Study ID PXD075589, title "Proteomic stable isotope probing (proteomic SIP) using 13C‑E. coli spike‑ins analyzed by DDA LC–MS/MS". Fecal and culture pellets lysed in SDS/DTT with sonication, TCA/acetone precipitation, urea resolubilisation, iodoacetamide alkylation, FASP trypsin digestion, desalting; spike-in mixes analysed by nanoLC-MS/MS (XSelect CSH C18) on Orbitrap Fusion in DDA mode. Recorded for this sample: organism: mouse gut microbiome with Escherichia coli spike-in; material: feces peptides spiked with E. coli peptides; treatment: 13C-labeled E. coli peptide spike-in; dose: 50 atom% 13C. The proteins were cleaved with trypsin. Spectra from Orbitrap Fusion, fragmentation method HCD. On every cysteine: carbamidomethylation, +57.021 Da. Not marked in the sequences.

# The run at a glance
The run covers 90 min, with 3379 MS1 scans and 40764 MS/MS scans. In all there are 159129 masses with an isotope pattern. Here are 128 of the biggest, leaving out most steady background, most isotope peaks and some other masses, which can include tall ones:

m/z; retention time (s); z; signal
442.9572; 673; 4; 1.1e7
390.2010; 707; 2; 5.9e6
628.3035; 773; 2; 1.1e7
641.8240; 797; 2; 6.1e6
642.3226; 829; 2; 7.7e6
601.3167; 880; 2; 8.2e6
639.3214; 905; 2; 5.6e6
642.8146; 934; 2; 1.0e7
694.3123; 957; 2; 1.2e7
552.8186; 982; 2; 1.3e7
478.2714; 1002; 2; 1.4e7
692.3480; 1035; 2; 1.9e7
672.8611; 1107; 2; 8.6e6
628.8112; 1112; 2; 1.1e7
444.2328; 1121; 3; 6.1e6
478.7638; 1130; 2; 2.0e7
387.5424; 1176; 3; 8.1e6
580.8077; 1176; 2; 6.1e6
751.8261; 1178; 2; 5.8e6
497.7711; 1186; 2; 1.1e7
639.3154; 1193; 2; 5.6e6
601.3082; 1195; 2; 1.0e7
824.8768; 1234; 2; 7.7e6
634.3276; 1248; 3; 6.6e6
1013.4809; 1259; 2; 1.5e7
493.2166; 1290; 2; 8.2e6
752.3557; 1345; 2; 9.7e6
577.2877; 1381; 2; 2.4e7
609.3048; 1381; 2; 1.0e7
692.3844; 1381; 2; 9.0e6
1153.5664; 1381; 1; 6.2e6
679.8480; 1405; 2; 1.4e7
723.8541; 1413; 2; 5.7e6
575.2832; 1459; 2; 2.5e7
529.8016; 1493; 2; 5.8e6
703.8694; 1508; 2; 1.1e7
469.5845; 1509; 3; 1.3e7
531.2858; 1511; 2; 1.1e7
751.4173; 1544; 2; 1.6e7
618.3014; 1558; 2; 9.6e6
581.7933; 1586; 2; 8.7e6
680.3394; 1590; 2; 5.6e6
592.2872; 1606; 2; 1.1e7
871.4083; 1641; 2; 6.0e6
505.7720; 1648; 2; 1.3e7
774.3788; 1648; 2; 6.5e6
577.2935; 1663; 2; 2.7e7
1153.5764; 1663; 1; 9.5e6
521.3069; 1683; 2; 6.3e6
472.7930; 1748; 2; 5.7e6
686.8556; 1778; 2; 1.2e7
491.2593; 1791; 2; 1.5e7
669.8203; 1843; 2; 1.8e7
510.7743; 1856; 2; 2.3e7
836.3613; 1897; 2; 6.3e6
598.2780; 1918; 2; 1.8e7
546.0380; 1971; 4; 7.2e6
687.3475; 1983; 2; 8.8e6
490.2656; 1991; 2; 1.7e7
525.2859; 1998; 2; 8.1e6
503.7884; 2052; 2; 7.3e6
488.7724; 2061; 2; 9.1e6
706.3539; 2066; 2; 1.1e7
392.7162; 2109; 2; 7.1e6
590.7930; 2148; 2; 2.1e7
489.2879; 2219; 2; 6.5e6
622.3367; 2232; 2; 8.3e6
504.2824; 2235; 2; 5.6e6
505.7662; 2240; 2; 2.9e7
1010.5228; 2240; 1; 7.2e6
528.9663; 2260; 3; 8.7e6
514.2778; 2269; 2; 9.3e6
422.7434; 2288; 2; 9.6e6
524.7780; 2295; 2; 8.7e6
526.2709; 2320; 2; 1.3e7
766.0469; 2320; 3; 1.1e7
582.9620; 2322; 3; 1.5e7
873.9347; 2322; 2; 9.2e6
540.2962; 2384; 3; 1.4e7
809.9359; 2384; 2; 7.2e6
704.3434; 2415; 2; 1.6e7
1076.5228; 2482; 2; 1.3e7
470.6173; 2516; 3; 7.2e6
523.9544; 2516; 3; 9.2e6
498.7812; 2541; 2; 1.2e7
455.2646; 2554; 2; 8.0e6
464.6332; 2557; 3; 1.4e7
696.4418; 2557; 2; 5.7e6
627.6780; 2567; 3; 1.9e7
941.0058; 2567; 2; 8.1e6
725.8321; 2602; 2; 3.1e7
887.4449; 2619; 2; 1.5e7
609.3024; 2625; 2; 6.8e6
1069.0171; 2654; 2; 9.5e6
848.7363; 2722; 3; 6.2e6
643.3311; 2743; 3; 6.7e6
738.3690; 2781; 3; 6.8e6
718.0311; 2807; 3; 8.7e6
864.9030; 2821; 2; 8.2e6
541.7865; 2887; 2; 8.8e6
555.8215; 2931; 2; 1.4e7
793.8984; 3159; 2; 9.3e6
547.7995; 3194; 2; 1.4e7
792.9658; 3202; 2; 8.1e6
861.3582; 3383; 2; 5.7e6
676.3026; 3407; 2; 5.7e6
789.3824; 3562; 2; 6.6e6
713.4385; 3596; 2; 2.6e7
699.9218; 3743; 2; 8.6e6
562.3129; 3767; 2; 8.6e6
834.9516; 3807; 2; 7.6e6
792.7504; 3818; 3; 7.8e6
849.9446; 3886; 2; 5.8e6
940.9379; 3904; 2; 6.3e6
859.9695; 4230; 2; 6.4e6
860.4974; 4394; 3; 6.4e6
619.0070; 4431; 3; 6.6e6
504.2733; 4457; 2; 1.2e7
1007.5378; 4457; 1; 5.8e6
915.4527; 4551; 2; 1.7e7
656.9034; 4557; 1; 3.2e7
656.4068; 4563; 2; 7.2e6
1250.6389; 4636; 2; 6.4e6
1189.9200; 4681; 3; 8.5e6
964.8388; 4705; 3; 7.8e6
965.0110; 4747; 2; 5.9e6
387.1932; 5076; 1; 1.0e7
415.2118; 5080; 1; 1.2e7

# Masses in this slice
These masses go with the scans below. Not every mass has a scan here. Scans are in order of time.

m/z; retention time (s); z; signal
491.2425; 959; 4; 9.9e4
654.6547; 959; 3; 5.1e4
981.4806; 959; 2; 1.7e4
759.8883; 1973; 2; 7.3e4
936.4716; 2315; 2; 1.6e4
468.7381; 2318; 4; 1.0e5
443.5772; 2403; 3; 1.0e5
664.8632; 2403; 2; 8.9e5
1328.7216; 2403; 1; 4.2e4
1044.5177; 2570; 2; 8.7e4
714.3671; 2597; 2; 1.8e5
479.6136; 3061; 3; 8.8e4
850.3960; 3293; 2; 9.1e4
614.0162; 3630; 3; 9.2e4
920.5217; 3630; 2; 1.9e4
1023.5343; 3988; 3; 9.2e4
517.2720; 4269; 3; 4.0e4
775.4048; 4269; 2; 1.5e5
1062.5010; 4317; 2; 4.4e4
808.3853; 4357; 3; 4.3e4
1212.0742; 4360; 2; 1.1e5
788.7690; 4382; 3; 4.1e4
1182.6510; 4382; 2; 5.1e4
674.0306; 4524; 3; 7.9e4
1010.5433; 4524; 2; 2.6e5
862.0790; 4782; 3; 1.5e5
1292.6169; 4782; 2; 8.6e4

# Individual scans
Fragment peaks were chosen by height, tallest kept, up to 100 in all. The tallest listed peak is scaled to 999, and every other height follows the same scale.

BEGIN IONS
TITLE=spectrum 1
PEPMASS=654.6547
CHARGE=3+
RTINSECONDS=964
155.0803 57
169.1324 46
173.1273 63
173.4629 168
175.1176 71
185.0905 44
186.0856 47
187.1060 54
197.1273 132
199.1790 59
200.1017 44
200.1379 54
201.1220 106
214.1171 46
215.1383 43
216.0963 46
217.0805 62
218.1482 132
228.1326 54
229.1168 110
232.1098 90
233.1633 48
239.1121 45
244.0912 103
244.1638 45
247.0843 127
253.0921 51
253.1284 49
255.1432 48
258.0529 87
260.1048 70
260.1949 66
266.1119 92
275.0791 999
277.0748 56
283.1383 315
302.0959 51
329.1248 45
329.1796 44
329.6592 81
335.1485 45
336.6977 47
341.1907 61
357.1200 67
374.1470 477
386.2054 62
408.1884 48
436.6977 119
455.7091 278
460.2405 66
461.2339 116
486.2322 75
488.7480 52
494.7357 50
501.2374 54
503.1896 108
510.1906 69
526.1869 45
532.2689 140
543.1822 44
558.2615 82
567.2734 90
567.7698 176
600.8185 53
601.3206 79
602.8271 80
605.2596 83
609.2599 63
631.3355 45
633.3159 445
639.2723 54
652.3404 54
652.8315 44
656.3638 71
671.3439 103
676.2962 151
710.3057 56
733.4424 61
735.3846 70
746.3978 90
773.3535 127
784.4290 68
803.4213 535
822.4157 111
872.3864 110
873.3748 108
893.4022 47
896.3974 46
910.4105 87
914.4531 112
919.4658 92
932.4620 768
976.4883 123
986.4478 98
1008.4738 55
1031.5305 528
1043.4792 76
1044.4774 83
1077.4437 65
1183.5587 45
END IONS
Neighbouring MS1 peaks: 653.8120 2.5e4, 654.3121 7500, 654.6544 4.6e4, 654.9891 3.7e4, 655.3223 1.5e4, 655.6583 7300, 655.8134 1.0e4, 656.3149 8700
Interpreted peaks: 341.1907 [y3]; 735.3846 [y7]; 822.4157 [y8]; 919.4658 [y9]; 460.2405 [y9 2+]; 976.4883 [y10]; 488.7480 [y10 2+]; 302.0959 [b3]; 510.1906 [b5]; 609.2599 [b6]; 710.3057 [b7]; 873.3748 [b8]; 986.4478 [b9]; 1043.4792 [b10]; 217.0805 [a2]; 1044.4774 [b10 iso1]
Best hit: DEGAHVTYLGPSGSHIGHK - 0.90

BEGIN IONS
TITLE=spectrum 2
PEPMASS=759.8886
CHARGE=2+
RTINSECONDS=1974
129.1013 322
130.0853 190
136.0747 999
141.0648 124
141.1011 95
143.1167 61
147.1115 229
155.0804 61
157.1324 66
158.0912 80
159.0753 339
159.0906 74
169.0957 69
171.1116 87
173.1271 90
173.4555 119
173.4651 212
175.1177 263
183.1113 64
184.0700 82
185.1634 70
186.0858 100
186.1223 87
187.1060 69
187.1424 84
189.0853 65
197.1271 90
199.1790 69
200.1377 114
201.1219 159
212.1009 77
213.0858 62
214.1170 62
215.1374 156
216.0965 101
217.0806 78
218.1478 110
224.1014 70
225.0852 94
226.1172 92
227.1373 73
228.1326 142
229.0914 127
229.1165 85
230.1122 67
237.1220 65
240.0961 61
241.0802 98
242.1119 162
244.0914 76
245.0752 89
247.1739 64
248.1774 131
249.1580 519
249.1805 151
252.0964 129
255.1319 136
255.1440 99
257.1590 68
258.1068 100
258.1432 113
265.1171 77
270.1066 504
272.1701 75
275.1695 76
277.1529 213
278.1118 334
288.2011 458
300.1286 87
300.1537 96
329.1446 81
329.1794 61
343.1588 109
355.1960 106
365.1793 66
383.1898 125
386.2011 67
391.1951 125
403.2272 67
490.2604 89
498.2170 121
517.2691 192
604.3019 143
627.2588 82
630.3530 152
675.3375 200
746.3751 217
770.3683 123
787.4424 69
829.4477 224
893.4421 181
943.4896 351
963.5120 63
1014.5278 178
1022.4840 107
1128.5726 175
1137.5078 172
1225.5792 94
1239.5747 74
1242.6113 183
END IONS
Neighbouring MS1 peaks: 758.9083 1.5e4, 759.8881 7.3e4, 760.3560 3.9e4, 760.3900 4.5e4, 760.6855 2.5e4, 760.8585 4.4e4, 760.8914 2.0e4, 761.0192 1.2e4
Interpreted peaks: 175.1177 [y1]; 288.2011 [y2]; 403.2272 [y3]; 517.2691 [y4]; 630.3530 [y5]; 829.4477 [y7]; 943.4896 [y8]; 1014.5278 [y9]; 1128.5726 [y10]; 1242.6113 [y11]; 277.1529 [b2]; 391.1951 [b3]; 158.0912 [y1-NH3]; 386.2011 [y3-NH3]; 1225.5792 [y11-NH3]; 249.1580 [a2]; 300.1286 [int NNA]; 343.1588 [int IND]; 136.0747 [Imm-Y]
Best hit: YINNANAQINDLR - 0.99

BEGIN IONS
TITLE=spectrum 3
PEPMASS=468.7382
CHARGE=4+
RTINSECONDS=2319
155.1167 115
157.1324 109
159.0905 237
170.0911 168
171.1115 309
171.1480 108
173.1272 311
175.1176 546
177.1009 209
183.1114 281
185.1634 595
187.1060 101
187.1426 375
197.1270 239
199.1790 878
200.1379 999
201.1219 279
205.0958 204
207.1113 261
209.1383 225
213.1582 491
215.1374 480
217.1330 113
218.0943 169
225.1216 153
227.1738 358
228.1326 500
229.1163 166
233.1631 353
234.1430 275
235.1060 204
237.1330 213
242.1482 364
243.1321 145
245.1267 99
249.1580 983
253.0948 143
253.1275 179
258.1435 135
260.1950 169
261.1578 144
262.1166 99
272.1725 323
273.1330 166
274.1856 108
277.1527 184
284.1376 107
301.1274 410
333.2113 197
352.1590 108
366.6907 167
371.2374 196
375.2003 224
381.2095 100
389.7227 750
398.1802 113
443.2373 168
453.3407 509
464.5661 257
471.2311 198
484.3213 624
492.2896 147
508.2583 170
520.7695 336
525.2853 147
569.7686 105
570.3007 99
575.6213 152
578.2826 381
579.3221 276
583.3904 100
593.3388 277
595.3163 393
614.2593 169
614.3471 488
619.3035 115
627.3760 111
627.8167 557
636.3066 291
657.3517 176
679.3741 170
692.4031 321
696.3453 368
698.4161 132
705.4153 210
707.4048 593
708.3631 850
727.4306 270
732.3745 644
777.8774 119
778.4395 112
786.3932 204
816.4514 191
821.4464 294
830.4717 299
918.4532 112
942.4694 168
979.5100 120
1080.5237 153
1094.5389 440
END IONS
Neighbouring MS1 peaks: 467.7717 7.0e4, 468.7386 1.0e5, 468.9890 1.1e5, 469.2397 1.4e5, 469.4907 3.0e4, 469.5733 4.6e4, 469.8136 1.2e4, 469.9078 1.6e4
Interpreted peaks: 175.1176 [y1]; 272.1725 [y2]; 778.4395 [y6]; 389.7227 [y6 2+]; 520.7695 [y8 2+]; 578.2826 [y9 2+]; 627.8167 [y10 2+]; 696.3453 [y11 2+]; 464.5661 [y11 3+]; 777.8774 [y12 2+]; 575.6213 [y14 3+]; 205.0958 [b2]; 525.2853 [y4-NH3]; 381.2095 [y6-NH3 2+]; 569.7686 [y9-NH3 2+]; 619.3035 [y10-NH3 2+]; 177.1009 [a2]
Best hit: FGLYHVDFDHVNRPR - 0.99

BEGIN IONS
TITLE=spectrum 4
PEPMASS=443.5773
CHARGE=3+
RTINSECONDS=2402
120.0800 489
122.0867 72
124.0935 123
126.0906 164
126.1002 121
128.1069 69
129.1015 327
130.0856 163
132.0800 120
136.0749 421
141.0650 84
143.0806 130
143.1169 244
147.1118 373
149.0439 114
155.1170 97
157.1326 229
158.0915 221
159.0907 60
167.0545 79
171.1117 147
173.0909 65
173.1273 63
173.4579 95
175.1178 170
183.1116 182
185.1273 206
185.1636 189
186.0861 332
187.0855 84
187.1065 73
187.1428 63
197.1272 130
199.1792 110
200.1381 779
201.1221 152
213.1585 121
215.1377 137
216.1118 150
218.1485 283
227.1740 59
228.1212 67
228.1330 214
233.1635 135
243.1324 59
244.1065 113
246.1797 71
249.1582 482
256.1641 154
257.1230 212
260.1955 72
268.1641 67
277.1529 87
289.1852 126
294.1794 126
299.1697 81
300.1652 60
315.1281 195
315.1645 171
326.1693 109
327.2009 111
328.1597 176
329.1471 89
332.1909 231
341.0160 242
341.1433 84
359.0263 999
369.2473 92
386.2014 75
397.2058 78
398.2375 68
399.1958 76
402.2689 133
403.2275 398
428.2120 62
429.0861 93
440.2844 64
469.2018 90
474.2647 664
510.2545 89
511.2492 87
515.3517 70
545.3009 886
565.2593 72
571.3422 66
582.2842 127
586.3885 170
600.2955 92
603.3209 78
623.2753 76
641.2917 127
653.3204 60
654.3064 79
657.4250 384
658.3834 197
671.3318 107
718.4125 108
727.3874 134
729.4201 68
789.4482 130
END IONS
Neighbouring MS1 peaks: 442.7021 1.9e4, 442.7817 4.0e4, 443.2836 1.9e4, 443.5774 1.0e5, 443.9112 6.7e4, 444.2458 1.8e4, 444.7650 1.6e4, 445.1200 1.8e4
Interpreted peaks: 147.1118 [y1]; 218.1485 [y2]; 332.1909 [y3]; 403.2275 [y4]; 474.2647 [y5]; 545.3009 [y6]; 658.3834 [y7]; 729.4201 [y8]; 186.0861 [b2]; 315.1281 [b3]; 428.2120 [b4]; 600.2955 [b6]; 671.3318 [b7]; 129.1015 [y1-H2O]; 130.0856 [y1-NH3]; 200.1381 [y2-H2O]; 201.1221 [y2-NH3]; 315.1645 [y3-NH3]; 386.2014 [y4-NH3]; 511.2492 [b5-H2O]; 582.2842 [b6-H2O]; 653.3204 [b7-H2O]; 654.3064 [b7-NH3]; 158.0915 [a2]; 256.1641 [int AAL]; 257.1230 [int AAN]; 327.2009 [int AALA]; 328.1597 [int AAAN]
Best hit: NAELTAALAAANAK - 0.99

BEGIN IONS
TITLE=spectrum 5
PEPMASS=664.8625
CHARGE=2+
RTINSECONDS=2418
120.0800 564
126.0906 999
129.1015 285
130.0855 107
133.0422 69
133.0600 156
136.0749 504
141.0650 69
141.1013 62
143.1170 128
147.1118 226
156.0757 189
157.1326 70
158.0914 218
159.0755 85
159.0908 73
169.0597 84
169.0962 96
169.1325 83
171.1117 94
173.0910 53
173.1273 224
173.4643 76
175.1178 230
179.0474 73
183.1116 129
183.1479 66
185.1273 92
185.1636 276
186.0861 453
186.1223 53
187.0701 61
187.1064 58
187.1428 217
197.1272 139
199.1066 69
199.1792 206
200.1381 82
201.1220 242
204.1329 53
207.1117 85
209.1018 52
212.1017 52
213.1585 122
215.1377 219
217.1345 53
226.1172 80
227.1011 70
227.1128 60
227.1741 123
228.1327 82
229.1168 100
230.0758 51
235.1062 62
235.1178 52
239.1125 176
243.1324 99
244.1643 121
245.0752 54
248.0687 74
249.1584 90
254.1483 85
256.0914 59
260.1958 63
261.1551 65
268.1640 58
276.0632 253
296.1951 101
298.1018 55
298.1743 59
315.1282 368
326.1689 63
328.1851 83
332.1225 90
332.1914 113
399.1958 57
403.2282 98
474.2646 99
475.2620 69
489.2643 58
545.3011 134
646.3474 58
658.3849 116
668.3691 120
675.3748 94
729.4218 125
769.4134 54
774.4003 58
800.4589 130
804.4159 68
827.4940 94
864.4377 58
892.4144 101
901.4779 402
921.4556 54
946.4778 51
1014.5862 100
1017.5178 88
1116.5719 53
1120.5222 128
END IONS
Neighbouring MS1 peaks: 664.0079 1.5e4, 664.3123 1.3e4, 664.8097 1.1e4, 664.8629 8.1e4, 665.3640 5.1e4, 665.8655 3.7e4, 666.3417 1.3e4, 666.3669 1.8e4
Same neutral mass as scan 4, in a different charge state and at about the same time. Shared peaks include scan 4's b3, y1, y3, y4, y5, y6, y7 and y8.
Interpreted peaks: 147.1118 [y1]; 332.1914 [y3]; 403.2282 [y4]; 474.2646 [y5]; 545.3011 [y6]; 658.3849 [y7]; 729.4218 [y8]; 800.4589 [y9]; 1014.5862 [y11]; 186.0861 [b2]; 315.1282 [b3]; 129.1015 [y1-H2O]; 130.0855 [y1-NH3]; 200.1381 [y2-H2O]; 201.1220 [y2-NH3]; 169.0597 [b2-NH3]; 298.1018 [b3-NH3]; 158.0914 [a2]
Best hit: NAELTAALAAANAK - 0.99

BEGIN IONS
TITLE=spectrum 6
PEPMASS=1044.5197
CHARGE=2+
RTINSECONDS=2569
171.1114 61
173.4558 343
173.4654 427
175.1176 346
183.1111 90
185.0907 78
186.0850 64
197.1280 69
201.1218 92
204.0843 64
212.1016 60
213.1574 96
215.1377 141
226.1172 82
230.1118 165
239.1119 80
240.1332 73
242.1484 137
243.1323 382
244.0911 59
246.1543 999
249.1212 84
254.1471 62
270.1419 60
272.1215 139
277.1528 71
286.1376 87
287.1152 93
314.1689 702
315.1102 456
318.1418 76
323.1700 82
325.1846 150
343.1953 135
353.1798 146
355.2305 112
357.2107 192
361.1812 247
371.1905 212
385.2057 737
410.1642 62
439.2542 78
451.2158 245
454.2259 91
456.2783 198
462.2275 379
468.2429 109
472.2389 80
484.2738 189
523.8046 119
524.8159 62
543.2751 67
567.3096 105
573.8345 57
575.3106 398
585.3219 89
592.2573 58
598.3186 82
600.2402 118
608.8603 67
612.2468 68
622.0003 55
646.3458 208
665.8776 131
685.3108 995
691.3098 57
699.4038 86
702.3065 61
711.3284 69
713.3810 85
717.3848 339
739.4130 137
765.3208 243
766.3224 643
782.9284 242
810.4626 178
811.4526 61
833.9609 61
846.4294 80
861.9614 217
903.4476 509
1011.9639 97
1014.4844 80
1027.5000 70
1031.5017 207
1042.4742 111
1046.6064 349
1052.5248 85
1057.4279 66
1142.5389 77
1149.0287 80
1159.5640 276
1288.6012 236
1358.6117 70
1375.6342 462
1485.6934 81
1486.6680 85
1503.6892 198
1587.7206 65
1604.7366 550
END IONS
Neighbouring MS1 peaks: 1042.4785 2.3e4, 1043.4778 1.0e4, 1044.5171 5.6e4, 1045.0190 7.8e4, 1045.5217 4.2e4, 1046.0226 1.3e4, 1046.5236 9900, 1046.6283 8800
Interpreted peaks: 175.1176 [y1]; 246.1543 [y2]; 361.1812 [y3]; 462.2275 [y4]; 575.3106 [y5]; 646.3458 [y6]; 717.3848 [y7]; 846.4294 [y8]; 903.4476 [y9]; 1031.5017 [y10]; 1159.5640 [y11]; 1288.6012 [y12]; 1375.6342 [y13]; 1503.6892 [y14]; 1604.7366 [y15]; 243.1323 [b2]; 314.1689 [b3]; 385.2057 [b4]; 484.2738 [b5]; 585.3219 [b6]; 713.3810 [b7]; 1014.4844 [y10-NH3]; 1142.5389 [y11-NH3]; 1358.6117 [y13-NH3]; 1485.6934 [y14-H2O]; 1486.6680 [y14-NH3]; 1587.7206 [y15-NH3]; 567.3096 [b6-H2O]; 215.1377 [a2]; 357.2107 [a4]; 456.2783 [a5]; 171.1114 [int AV]; 183.1111 [int VT-H2O]; 186.0850 [int QG]; 201.1218 [int VT]; 212.1016 [int TQ-H2O]; 230.1118 [int TQ]; 242.1484 [int AAV]; 272.1215 [int EAA]; 343.1953 [int AAVT]; 371.1905 [int EAAV]
Best hit: LEAAVTQSEQQGEAALTDAR - 0.99

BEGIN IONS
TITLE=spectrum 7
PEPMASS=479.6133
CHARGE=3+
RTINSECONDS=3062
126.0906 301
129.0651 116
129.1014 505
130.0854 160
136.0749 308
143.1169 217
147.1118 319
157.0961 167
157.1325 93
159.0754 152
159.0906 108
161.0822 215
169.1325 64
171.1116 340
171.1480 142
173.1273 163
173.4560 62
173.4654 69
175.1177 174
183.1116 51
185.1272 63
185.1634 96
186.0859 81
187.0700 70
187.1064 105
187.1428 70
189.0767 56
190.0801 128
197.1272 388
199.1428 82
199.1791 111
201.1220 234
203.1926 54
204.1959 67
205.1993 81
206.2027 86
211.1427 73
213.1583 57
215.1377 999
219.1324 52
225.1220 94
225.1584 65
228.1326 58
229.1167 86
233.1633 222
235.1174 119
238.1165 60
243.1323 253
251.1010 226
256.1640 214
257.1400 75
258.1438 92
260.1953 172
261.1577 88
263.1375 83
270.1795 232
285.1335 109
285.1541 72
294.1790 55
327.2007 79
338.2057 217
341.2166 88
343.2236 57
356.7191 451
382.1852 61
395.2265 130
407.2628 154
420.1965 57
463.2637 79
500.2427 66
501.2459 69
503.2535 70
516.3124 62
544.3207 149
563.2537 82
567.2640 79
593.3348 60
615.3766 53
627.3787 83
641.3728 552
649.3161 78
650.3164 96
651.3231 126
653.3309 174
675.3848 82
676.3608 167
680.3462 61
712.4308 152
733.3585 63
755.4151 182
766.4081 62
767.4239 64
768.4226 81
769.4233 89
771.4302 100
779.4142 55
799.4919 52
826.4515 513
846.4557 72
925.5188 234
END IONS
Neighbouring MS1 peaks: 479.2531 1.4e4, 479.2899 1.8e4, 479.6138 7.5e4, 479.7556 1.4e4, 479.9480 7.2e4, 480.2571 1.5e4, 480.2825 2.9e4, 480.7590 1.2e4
Interpreted peaks: 147.1118 [y1]; 260.1953 [y2]; 407.2628 [y3]; 544.3207 [y4]; 641.3728 [y5]; 755.4151 [y6]; 826.4515 [y7]; 925.5188 [y8]; 463.2637 [y8 2+]; 243.1323 [b2]; 129.1014 [y1-H2O]; 130.0854 [y1-NH3]; 225.1220 [b2-H2O]; 338.2057 [b3-H2O]; 395.2265 [b4-H2O]; 215.1377 [a2]; 256.1640 [int GVV]; 270.1795 [int LGV]; 285.1541 [int VAN]; 327.2007 [int GVVA]; 382.1852 [int PHF]; 420.1965 [int ANPH]
Best hit: EILGVVANPHFLK - 0.99

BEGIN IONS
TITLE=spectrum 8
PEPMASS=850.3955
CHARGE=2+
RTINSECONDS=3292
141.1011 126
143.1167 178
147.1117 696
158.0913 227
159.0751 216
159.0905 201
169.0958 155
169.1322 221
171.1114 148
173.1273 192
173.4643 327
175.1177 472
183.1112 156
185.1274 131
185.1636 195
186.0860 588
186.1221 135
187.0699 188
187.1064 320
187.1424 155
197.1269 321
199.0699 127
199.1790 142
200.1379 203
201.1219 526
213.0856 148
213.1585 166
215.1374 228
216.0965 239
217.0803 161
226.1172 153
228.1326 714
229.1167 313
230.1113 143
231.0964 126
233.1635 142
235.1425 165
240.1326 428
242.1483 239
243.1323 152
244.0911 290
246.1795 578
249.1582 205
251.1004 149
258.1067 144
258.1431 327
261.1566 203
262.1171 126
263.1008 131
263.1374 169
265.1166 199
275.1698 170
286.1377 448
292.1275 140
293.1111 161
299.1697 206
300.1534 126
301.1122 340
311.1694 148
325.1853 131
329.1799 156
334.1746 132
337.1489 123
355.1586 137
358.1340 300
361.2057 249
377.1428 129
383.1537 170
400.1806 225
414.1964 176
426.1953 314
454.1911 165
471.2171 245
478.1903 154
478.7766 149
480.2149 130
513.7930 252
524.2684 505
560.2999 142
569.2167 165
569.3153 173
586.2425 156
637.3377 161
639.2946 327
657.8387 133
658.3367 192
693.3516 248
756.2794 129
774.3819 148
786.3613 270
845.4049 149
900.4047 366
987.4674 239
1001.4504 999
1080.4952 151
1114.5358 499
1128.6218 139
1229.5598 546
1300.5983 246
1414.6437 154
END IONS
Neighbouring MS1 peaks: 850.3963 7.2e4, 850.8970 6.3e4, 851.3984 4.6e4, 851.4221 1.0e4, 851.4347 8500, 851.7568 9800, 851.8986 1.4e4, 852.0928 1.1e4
Interpreted peaks: 147.1117 [y1]; 246.1795 [y2]; 361.2057 [y3]; 524.2684 [y4]; 639.2946 [y5]; 786.3613 [y6]; 900.4047 [y7]; 1001.4504 [y8]; 1114.5358 [y9]; 1229.5598 [y10]; 1300.5983 [y11]; 1414.6437 [y12]; 286.1377 [b3]; 400.1806 [b4]; 471.2171 [b5]; 586.2425 [b6]; 383.1537 [b4-NH3]; 454.1911 [b5-NH3]; 569.2167 [b6-NH3]; 258.1431 [a3]; 299.1697 [int INA]; 300.1534 [int ADI]; 301.1122 [int NAD]; 311.1694 [int ITN-H2O]; 329.1799 [int ITN]; 377.1428 [int NFD]; 414.1964 [int DINA]; 478.1903 [int TNFD]
Best hit: GDINADITNFDYDVK - 0.99

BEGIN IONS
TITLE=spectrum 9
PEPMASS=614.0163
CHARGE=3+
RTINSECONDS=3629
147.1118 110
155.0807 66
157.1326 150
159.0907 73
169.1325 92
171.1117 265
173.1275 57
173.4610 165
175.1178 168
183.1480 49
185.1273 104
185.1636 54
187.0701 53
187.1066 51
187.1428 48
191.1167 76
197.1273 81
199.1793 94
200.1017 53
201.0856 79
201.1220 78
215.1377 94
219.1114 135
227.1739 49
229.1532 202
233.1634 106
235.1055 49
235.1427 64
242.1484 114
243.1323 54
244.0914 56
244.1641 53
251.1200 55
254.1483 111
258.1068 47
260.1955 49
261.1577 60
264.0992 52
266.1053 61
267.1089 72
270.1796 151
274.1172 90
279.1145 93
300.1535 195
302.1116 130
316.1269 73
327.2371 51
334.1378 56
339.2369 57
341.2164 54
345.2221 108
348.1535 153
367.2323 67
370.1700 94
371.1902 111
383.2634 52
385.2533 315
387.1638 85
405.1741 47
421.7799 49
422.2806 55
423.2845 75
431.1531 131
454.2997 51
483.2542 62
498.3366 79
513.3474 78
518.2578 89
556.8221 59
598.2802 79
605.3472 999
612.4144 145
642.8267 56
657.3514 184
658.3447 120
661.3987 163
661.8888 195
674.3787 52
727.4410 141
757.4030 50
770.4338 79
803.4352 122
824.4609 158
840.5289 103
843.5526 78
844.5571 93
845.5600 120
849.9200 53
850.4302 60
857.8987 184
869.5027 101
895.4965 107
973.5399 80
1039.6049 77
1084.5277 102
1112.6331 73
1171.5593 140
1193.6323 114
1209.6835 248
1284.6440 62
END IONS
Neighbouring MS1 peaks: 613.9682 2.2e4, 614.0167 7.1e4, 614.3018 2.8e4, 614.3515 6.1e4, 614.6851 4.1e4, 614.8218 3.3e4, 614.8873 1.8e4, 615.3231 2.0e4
Interpreted peaks: 175.1178 [y1]; 385.2533 [y3]; 513.3474 [y4]; 612.4144 [y5]; 727.4410 [y6]; 840.5289 [y7]; 1112.6331 [y10]; 556.8221 [y10 2+]; 1209.6835 [y11]; 605.3472 [y11 2+]; 661.8888 [y12 2+]; 171.1117 [b2]; 300.1535 [b3]; 371.1902 [b4]; 518.2578 [b5]; 824.4609 [b16-H2O 2+]; 339.2369 [int KPI]; 348.1535 [int EAF]; 370.1700 [int PGSQ]; 483.2542 [int PGSQI]; 598.2802 [int PGSQID]
Best hit: GIEAFLPGSQIDVKPIR - 0.99

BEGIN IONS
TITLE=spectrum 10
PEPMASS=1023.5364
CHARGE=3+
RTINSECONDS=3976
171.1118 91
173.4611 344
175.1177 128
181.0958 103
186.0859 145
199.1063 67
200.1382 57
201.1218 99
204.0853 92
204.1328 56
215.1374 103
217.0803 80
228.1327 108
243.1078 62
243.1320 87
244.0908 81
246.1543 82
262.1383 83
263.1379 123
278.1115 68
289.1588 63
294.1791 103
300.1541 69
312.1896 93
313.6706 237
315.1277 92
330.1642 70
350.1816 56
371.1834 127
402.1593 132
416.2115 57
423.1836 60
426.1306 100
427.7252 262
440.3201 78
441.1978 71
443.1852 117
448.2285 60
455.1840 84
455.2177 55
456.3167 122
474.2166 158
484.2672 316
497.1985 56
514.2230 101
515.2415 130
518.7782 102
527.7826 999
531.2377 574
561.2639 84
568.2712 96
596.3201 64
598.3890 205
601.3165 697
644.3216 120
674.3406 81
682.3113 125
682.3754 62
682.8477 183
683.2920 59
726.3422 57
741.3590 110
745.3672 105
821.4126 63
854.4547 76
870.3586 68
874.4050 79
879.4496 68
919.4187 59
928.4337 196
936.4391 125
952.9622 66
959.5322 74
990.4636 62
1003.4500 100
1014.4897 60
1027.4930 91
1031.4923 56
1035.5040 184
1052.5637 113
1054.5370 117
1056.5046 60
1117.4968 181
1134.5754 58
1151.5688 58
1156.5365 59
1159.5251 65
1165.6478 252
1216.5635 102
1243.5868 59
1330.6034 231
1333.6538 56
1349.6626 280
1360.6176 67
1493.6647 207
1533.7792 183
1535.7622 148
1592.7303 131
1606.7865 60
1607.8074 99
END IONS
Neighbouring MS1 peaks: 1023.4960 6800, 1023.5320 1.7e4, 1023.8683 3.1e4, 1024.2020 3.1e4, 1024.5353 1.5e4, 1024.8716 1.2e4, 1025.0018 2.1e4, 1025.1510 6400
Interpreted peaks: 262.1383 [y2]; 474.2166 [y4]; 531.2377 [y5]; 644.3216 [y6]; 745.3672 [y7]; 874.4050 [y8]; 1003.4500 [y9]; 1117.4968 [y10]; 1216.5635 [y11]; 1330.6034 [y12]; 1493.6647 [y13]; 1592.7303 [y14]; 440.3201 [b4]; 598.3890 [b6]; 1052.5637 [b11]; 1165.6478 [b12]; 682.3754 [b14 2+]; 243.1078 [int AGN]; 294.1791 [int LPT-H2O]; 312.1896 [int LPT]; 455.1840 [int PAGND]; 568.2712 [int PAGNDL]
Best hit: KVVISAPAGNDLPTIVYNVNEETIGPDDK - 0.99

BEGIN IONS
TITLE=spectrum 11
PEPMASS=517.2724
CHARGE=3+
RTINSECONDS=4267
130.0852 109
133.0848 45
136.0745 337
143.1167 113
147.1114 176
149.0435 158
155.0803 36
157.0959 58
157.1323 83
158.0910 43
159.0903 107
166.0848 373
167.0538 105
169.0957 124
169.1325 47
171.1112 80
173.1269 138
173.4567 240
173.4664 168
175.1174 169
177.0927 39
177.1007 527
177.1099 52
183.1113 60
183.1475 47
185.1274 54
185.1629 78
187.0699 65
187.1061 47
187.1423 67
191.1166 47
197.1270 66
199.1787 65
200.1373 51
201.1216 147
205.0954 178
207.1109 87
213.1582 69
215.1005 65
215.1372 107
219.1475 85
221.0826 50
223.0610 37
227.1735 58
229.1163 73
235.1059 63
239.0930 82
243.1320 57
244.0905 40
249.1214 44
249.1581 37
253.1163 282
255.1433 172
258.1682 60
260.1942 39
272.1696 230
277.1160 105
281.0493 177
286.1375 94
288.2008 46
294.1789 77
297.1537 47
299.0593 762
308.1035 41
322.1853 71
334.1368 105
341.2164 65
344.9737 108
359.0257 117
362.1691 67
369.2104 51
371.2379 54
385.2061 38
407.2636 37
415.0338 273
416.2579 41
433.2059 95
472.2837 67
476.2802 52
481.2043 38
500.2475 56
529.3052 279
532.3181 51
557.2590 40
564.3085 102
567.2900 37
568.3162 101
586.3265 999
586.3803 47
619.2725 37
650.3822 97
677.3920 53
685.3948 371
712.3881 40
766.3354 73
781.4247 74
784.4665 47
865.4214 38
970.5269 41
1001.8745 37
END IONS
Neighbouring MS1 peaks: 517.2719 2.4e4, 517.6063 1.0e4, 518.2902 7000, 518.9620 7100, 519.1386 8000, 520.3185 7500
Interpreted peaks: 175.1174 [y1]; 272.1696 [y2]; 371.2379 [y3]; 472.2837 [y4]; 529.3052 [y5]; 586.3265 [y6]; 685.3948 [y7]; 784.4665 [y8]; 970.5269 [y10]; 205.0954 [b2]; 334.1368 [b3]; 481.2043 [b4]; 766.3354 [b7]; 158.0910 [y1-NH3]; 255.1433 [y2-NH3]; 568.3162 [y6-H2O]; 177.1007 [a2]; 286.1375 [int VDA]; 362.1691 [int FVD]; 385.2061 [int VDAV]; 433.2059 [int FVDA]
Best hit: GFEFVDAVVGGTVPR - 0.99

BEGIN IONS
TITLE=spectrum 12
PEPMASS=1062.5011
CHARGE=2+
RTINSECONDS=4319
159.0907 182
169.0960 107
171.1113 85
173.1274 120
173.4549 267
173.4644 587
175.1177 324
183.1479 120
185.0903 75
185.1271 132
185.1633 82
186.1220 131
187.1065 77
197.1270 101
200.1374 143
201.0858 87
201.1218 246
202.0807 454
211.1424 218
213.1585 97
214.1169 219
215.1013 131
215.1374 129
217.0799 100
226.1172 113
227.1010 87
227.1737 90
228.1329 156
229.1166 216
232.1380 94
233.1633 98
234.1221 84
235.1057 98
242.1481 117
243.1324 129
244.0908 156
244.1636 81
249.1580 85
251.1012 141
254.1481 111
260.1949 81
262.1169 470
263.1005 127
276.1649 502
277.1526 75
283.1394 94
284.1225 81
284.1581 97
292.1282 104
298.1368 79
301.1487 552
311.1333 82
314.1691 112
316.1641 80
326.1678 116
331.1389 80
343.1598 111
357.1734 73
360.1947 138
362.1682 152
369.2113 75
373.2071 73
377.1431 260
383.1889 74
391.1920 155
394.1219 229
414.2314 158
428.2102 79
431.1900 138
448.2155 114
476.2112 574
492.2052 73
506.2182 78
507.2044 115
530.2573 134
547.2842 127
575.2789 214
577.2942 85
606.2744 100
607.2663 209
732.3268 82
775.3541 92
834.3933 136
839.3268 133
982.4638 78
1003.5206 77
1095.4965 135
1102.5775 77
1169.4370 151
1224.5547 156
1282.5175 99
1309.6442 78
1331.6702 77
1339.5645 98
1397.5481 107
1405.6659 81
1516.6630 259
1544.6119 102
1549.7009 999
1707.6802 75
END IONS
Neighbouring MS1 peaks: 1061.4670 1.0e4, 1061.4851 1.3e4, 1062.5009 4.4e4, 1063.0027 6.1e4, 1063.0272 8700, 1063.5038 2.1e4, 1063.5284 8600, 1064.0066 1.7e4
Interpreted peaks: 175.1177 [y1]; 276.1649 [y2]; 391.1920 [y3]; 506.2182 [y4]; 607.2663 [y5]; 834.3933 [y7]; 1095.4965 [y9]; 1339.5645 [y11]; 1549.7009 [y13]; 775.3541 [y13 2+]; 215.1013 [b2]; 362.1682 [b3]; 476.2112 [b4]; 575.2789 [b5]; 187.1065 [a2]; 448.2155 [a4]; 547.2842 [a5]; 326.1678 [int PLD]; 377.1431 [int DFN]
Best hit: VDFNVPLDENFNITDDTR - 0.99

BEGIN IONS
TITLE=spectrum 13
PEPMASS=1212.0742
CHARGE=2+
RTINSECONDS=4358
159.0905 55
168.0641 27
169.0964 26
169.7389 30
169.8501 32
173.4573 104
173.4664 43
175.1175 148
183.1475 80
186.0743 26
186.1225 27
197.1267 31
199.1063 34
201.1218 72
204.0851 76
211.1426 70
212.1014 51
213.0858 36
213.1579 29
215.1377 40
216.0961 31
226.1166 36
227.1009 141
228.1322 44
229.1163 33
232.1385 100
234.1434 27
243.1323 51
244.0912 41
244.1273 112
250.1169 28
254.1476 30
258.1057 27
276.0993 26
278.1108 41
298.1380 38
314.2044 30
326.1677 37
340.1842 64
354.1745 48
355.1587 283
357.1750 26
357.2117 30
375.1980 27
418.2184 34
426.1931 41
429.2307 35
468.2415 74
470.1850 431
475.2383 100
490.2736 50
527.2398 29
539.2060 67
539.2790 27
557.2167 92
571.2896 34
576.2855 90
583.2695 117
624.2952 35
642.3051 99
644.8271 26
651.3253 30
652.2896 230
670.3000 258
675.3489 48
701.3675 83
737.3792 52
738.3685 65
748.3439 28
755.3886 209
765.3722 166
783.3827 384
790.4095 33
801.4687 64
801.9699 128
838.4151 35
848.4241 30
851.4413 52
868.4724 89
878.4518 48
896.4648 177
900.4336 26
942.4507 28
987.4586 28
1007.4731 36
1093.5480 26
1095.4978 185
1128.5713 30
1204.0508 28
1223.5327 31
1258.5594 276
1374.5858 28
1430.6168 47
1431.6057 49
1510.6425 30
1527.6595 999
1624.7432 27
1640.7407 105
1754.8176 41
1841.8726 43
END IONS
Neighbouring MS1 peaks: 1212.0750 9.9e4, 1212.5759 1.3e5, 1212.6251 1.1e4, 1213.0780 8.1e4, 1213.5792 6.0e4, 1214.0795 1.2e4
Interpreted peaks: 175.1175 [y1]; 232.1385 [y2]; 418.2184 [y3]; 475.2383 [y4]; 576.2855 [y5]; 675.3489 [y6]; 838.4151 [y7]; 1095.4978 [y9]; 1258.5594 [y10]; 1430.6168 [y12]; 1527.6595 [y13]; 1640.7407 [y14]; 211.1426 [b2]; 340.1842 [b3]; 468.2415 [b4]; 583.2695 [b5]; 670.3000 [b6]; 783.3827 [b7]; 896.4648 [b8]; 1510.6425 [y13-NH3]; 652.2896 [b6-H2O]; 765.3722 [b7-H2O]; 878.4518 [b8-H2O]; 183.1475 [a2]; 642.3051 [a6]; 755.3886 [a7]; 868.4724 [a8]; 199.1063 [int PE-CO]; 201.1218 [int SL]; 216.0961 [int QD-CO]; 227.1009 [int PE]; 244.0912 [int QD]; 258.1057 [int EQ]; 314.2044 [int SLL]; 355.1587 [int PEQ]; 429.2307 [int DSLL]; 470.1850 [int PEQD]; 557.2167 [int PEQDS]; 159.0905 [Imm-W]
Best hit: IPEQDSLLPGDYPCYVTGWGR - 0.99

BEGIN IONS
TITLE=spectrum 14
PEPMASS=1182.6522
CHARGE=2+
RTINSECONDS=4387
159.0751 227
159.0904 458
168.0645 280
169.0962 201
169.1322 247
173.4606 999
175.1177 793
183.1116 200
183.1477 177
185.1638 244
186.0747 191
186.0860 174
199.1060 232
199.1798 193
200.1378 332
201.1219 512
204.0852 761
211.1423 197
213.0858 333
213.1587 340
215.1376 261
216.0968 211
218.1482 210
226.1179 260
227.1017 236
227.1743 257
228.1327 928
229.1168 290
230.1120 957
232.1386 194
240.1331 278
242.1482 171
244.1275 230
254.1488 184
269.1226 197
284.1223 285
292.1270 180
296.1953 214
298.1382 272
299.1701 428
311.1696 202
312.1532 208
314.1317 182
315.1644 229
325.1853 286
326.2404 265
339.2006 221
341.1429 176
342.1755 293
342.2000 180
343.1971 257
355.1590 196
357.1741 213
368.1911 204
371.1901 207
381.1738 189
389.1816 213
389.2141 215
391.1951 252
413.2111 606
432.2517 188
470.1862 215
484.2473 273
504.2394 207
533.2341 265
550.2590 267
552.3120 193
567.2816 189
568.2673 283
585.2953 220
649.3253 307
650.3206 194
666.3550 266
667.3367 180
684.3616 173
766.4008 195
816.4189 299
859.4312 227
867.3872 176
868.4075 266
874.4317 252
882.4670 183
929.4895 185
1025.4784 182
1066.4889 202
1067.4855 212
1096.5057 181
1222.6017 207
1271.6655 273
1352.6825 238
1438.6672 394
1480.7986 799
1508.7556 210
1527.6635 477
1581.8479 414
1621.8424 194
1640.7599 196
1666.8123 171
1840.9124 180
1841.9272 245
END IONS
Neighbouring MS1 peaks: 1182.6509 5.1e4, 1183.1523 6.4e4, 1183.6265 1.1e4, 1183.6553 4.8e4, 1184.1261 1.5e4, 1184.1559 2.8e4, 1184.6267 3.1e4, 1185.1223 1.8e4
Interpreted peaks: 389.2141 [y3]; 504.2394 [y4]; 816.4189 [y7]; 929.4895 [y8]; 1480.7986 [y14]; 1581.8479 [y15]; 228.1327 [b2]; 299.1701 [b3]; 413.2111 [b4]; 484.2473 [b5]; 585.2953 [b6]; 684.3616 [b7]; 567.2816 [b6-H2O]; 568.2673 [b6-NH3]; 666.3550 [b7-H2O]; 667.3367 [b7-NH3]; 766.4008 [b8-NH3]; 200.1378 [a2]; 226.1179 [int PAG]; 325.1853 [int PAGV]; 342.1755 [int AGVN]; 552.3120 [int PAGVNI]
Best hit: NLANATVVTPAGVNILNVVDNQK - 0.99

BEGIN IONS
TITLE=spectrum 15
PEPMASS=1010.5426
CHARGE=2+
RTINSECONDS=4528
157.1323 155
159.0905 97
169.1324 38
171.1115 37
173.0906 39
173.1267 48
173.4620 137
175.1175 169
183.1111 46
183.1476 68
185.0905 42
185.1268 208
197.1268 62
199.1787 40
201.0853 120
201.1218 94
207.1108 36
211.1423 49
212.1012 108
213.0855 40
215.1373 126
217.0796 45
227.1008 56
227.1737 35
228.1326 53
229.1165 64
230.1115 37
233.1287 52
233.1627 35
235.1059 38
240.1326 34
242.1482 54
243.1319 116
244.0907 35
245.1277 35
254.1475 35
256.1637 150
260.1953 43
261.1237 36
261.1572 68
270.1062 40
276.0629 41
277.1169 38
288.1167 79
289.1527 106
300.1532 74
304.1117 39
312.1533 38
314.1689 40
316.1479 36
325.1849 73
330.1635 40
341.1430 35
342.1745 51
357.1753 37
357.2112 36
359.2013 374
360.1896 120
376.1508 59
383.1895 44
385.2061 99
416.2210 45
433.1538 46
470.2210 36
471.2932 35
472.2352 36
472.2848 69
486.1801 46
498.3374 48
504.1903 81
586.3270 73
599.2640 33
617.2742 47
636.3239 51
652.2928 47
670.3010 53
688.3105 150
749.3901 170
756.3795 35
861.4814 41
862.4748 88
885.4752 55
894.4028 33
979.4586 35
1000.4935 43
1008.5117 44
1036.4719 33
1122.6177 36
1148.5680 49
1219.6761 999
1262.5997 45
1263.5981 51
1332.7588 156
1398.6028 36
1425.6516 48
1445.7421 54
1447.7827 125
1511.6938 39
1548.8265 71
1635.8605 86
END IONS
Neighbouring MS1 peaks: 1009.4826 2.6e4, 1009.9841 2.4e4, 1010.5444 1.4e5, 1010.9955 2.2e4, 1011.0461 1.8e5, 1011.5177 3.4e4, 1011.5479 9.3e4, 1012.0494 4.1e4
Interpreted peaks: 175.1175 [y1]; 359.2013 [y3]; 472.2848 [y4]; 586.3270 [y5]; 749.3901 [y6]; 862.4748 [y7]; 1122.6177 [y9]; 1219.6761 [y10]; 1332.7588 [y11]; 1447.7827 [y12]; 1548.8265 [y13]; 1635.8605 [y14]; 185.1268 [b2]; 256.1637 [b3]; 385.2061 [b4]; 472.2352 [b5]; 688.3105 [b7]; 342.1745 [y3-NH3]; 670.3010 [b7-H2O]; 157.1323 [a2]; 357.2112 [a4]; 173.0906 [int AE-CO]; 183.1476 [int LP-CO]; 185.0905 [int PS]; 201.0853 [int AE]; 201.1218 [int DL-CO]; 211.1423 [int LP]; 217.0796 [int ES]; 228.1326 [int NI]; 229.1165 [int DL]; 233.1627 [int IF-CO]; 261.1572 [int IF]; 270.1062 [int AES-H2O]; 288.1167 [int AES]; 304.1117 [int STD]; 312.1533 [int TDL-H2O]; 314.1689 [int IAE]; 325.1849 [int NIP]; 330.1635 [int TDL]; 433.1538 [int ESTD]; 471.2932 [int LPIF]
Best hit: AIAESTDLPIFLYNIPSR - 0.99

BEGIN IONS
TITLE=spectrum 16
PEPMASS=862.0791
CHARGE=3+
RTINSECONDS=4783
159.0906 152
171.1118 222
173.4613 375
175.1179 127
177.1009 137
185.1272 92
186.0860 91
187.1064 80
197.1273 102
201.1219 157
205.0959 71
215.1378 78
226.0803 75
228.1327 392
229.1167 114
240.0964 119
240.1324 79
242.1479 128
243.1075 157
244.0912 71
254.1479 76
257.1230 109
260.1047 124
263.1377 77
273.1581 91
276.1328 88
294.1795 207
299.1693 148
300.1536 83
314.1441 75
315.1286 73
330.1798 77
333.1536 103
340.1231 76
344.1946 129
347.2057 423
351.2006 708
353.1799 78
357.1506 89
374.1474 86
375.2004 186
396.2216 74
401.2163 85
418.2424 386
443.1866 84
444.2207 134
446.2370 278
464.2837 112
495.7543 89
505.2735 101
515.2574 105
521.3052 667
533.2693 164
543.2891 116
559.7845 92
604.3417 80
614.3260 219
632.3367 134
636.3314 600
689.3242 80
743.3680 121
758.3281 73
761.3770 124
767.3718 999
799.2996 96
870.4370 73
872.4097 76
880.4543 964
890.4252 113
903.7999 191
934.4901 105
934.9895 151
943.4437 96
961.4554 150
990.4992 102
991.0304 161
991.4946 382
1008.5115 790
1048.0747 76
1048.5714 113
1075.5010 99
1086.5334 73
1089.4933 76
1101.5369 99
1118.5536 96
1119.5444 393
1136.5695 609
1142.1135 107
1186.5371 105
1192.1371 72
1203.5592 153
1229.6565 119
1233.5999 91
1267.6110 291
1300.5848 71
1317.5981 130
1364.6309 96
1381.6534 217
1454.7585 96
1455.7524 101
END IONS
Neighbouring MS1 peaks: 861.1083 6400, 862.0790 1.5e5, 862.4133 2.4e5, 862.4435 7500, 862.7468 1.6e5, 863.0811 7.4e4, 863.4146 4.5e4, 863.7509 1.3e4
Interpreted peaks: 294.1795 [y2]; 351.2006 [y3]; 464.2837 [y4]; 521.3052 [y5]; 636.3314 [y6]; 767.3718 [y7]; 880.4543 [y8]; 1008.5115 [y9]; 1136.5695 [y10]; 1267.6110 [y11]; 1381.6534 [y12]; 171.1118 [b2]; 228.1327 [b3]; 375.2004 [b4]; 446.2370 [b5]; 533.2693 [b6]; 632.3367 [b7]; 761.3770 [b8]; 890.4252 [b9]; 961.4554 [b10]; 1075.5010 [b11]; 1203.5592 [b12]; 1317.5981 [b13]; 990.4992 [y9-H2O]; 991.4946 [y9-NH3]; 495.7543 [y9-H2O 2+]; 1118.5536 [y10-H2O]; 1119.5444 [y10-NH3]; 559.7845 [y10-H2O 2+]; 1364.6309 [y12-NH3]; 515.2574 [b6-H2O]; 614.3260 [b7-H2O]; 743.3680 [b8-H2O]; 872.4097 [b9-H2O]; 943.4437 [b10-H2O]; 1186.5371 [b12-NH3]; 347.2057 [a4]; 418.2424 [a5]; 505.2735 [a6]; 604.3417 [a7]; 177.1009 [int GF-CO]; 186.0860 [int AN]; 187.1064 [int SV]; 201.1219 [int VE-CO]; 205.0959 [int GF]; 229.1167 [int VE]; 242.1479 [int QL]; 243.1075 [int NQ]; 257.1230 [int QQ]; 260.1047 [int MQ]; 276.1328 [int GFA]; 314.1441 [int ANQ]; 315.1286 [int EAN]; 357.1506 [int NQN]; 374.1474 [int QNM]; 443.1866 [int EANQ]
Best hit: GLGFASVEEANQNMQQLMDGLGFK - 0.99

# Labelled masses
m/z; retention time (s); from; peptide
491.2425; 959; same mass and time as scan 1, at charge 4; DEGAHVTYLGPSGSHIGHK
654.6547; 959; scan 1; DEGAHVTYLGPSGSHIGHK
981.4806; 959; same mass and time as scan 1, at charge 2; DEGAHVTYLGPSGSHIGHK
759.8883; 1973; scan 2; YINNANAQINDLR
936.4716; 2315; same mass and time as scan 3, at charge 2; FGLYHVDFDHVNRPR
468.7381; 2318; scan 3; FGLYHVDFDHVNRPR
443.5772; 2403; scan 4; NAELTAALAAANAK
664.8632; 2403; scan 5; NAELTAALAAANAK
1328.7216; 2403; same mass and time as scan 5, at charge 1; NAELTAALAAANAK
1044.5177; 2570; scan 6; LEAAVTQSEQQGEAALTDAR
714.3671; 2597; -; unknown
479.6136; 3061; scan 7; EILGVVANPHFLK
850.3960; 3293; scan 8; GDINADITNFDYDVK
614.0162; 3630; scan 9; GIEAFLPGSQIDVKPIR
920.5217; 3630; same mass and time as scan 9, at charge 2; GIEAFLPGSQIDVKPIR
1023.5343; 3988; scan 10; KVVISAPAGNDLPTIVYNVNEETIGPDDK
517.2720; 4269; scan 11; GFEFVDAVVGGTVPR
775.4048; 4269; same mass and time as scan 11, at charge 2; GFEFVDAVVGGTVPR
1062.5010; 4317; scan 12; VDFNVPLDENFNITDDTR
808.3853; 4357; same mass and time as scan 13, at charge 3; IPEQDSLLPGDYPCYVTGWGR
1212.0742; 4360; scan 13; IPEQDSLLPGDYPCYVTGWGR
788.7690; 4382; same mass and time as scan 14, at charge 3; NLANATVVTPAGVNILNVVDNQK
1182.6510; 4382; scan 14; NLANATVVTPAGVNILNVVDNQK
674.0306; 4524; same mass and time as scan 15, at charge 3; AIAESTDLPIFLYNIPSR
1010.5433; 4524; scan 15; AIAESTDLPIFLYNIPSR
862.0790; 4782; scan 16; GLGFASVEEANQNMQQLMDGLGFK
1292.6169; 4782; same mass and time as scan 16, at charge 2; GLGFASVEEANQNMQQLMDGLGFK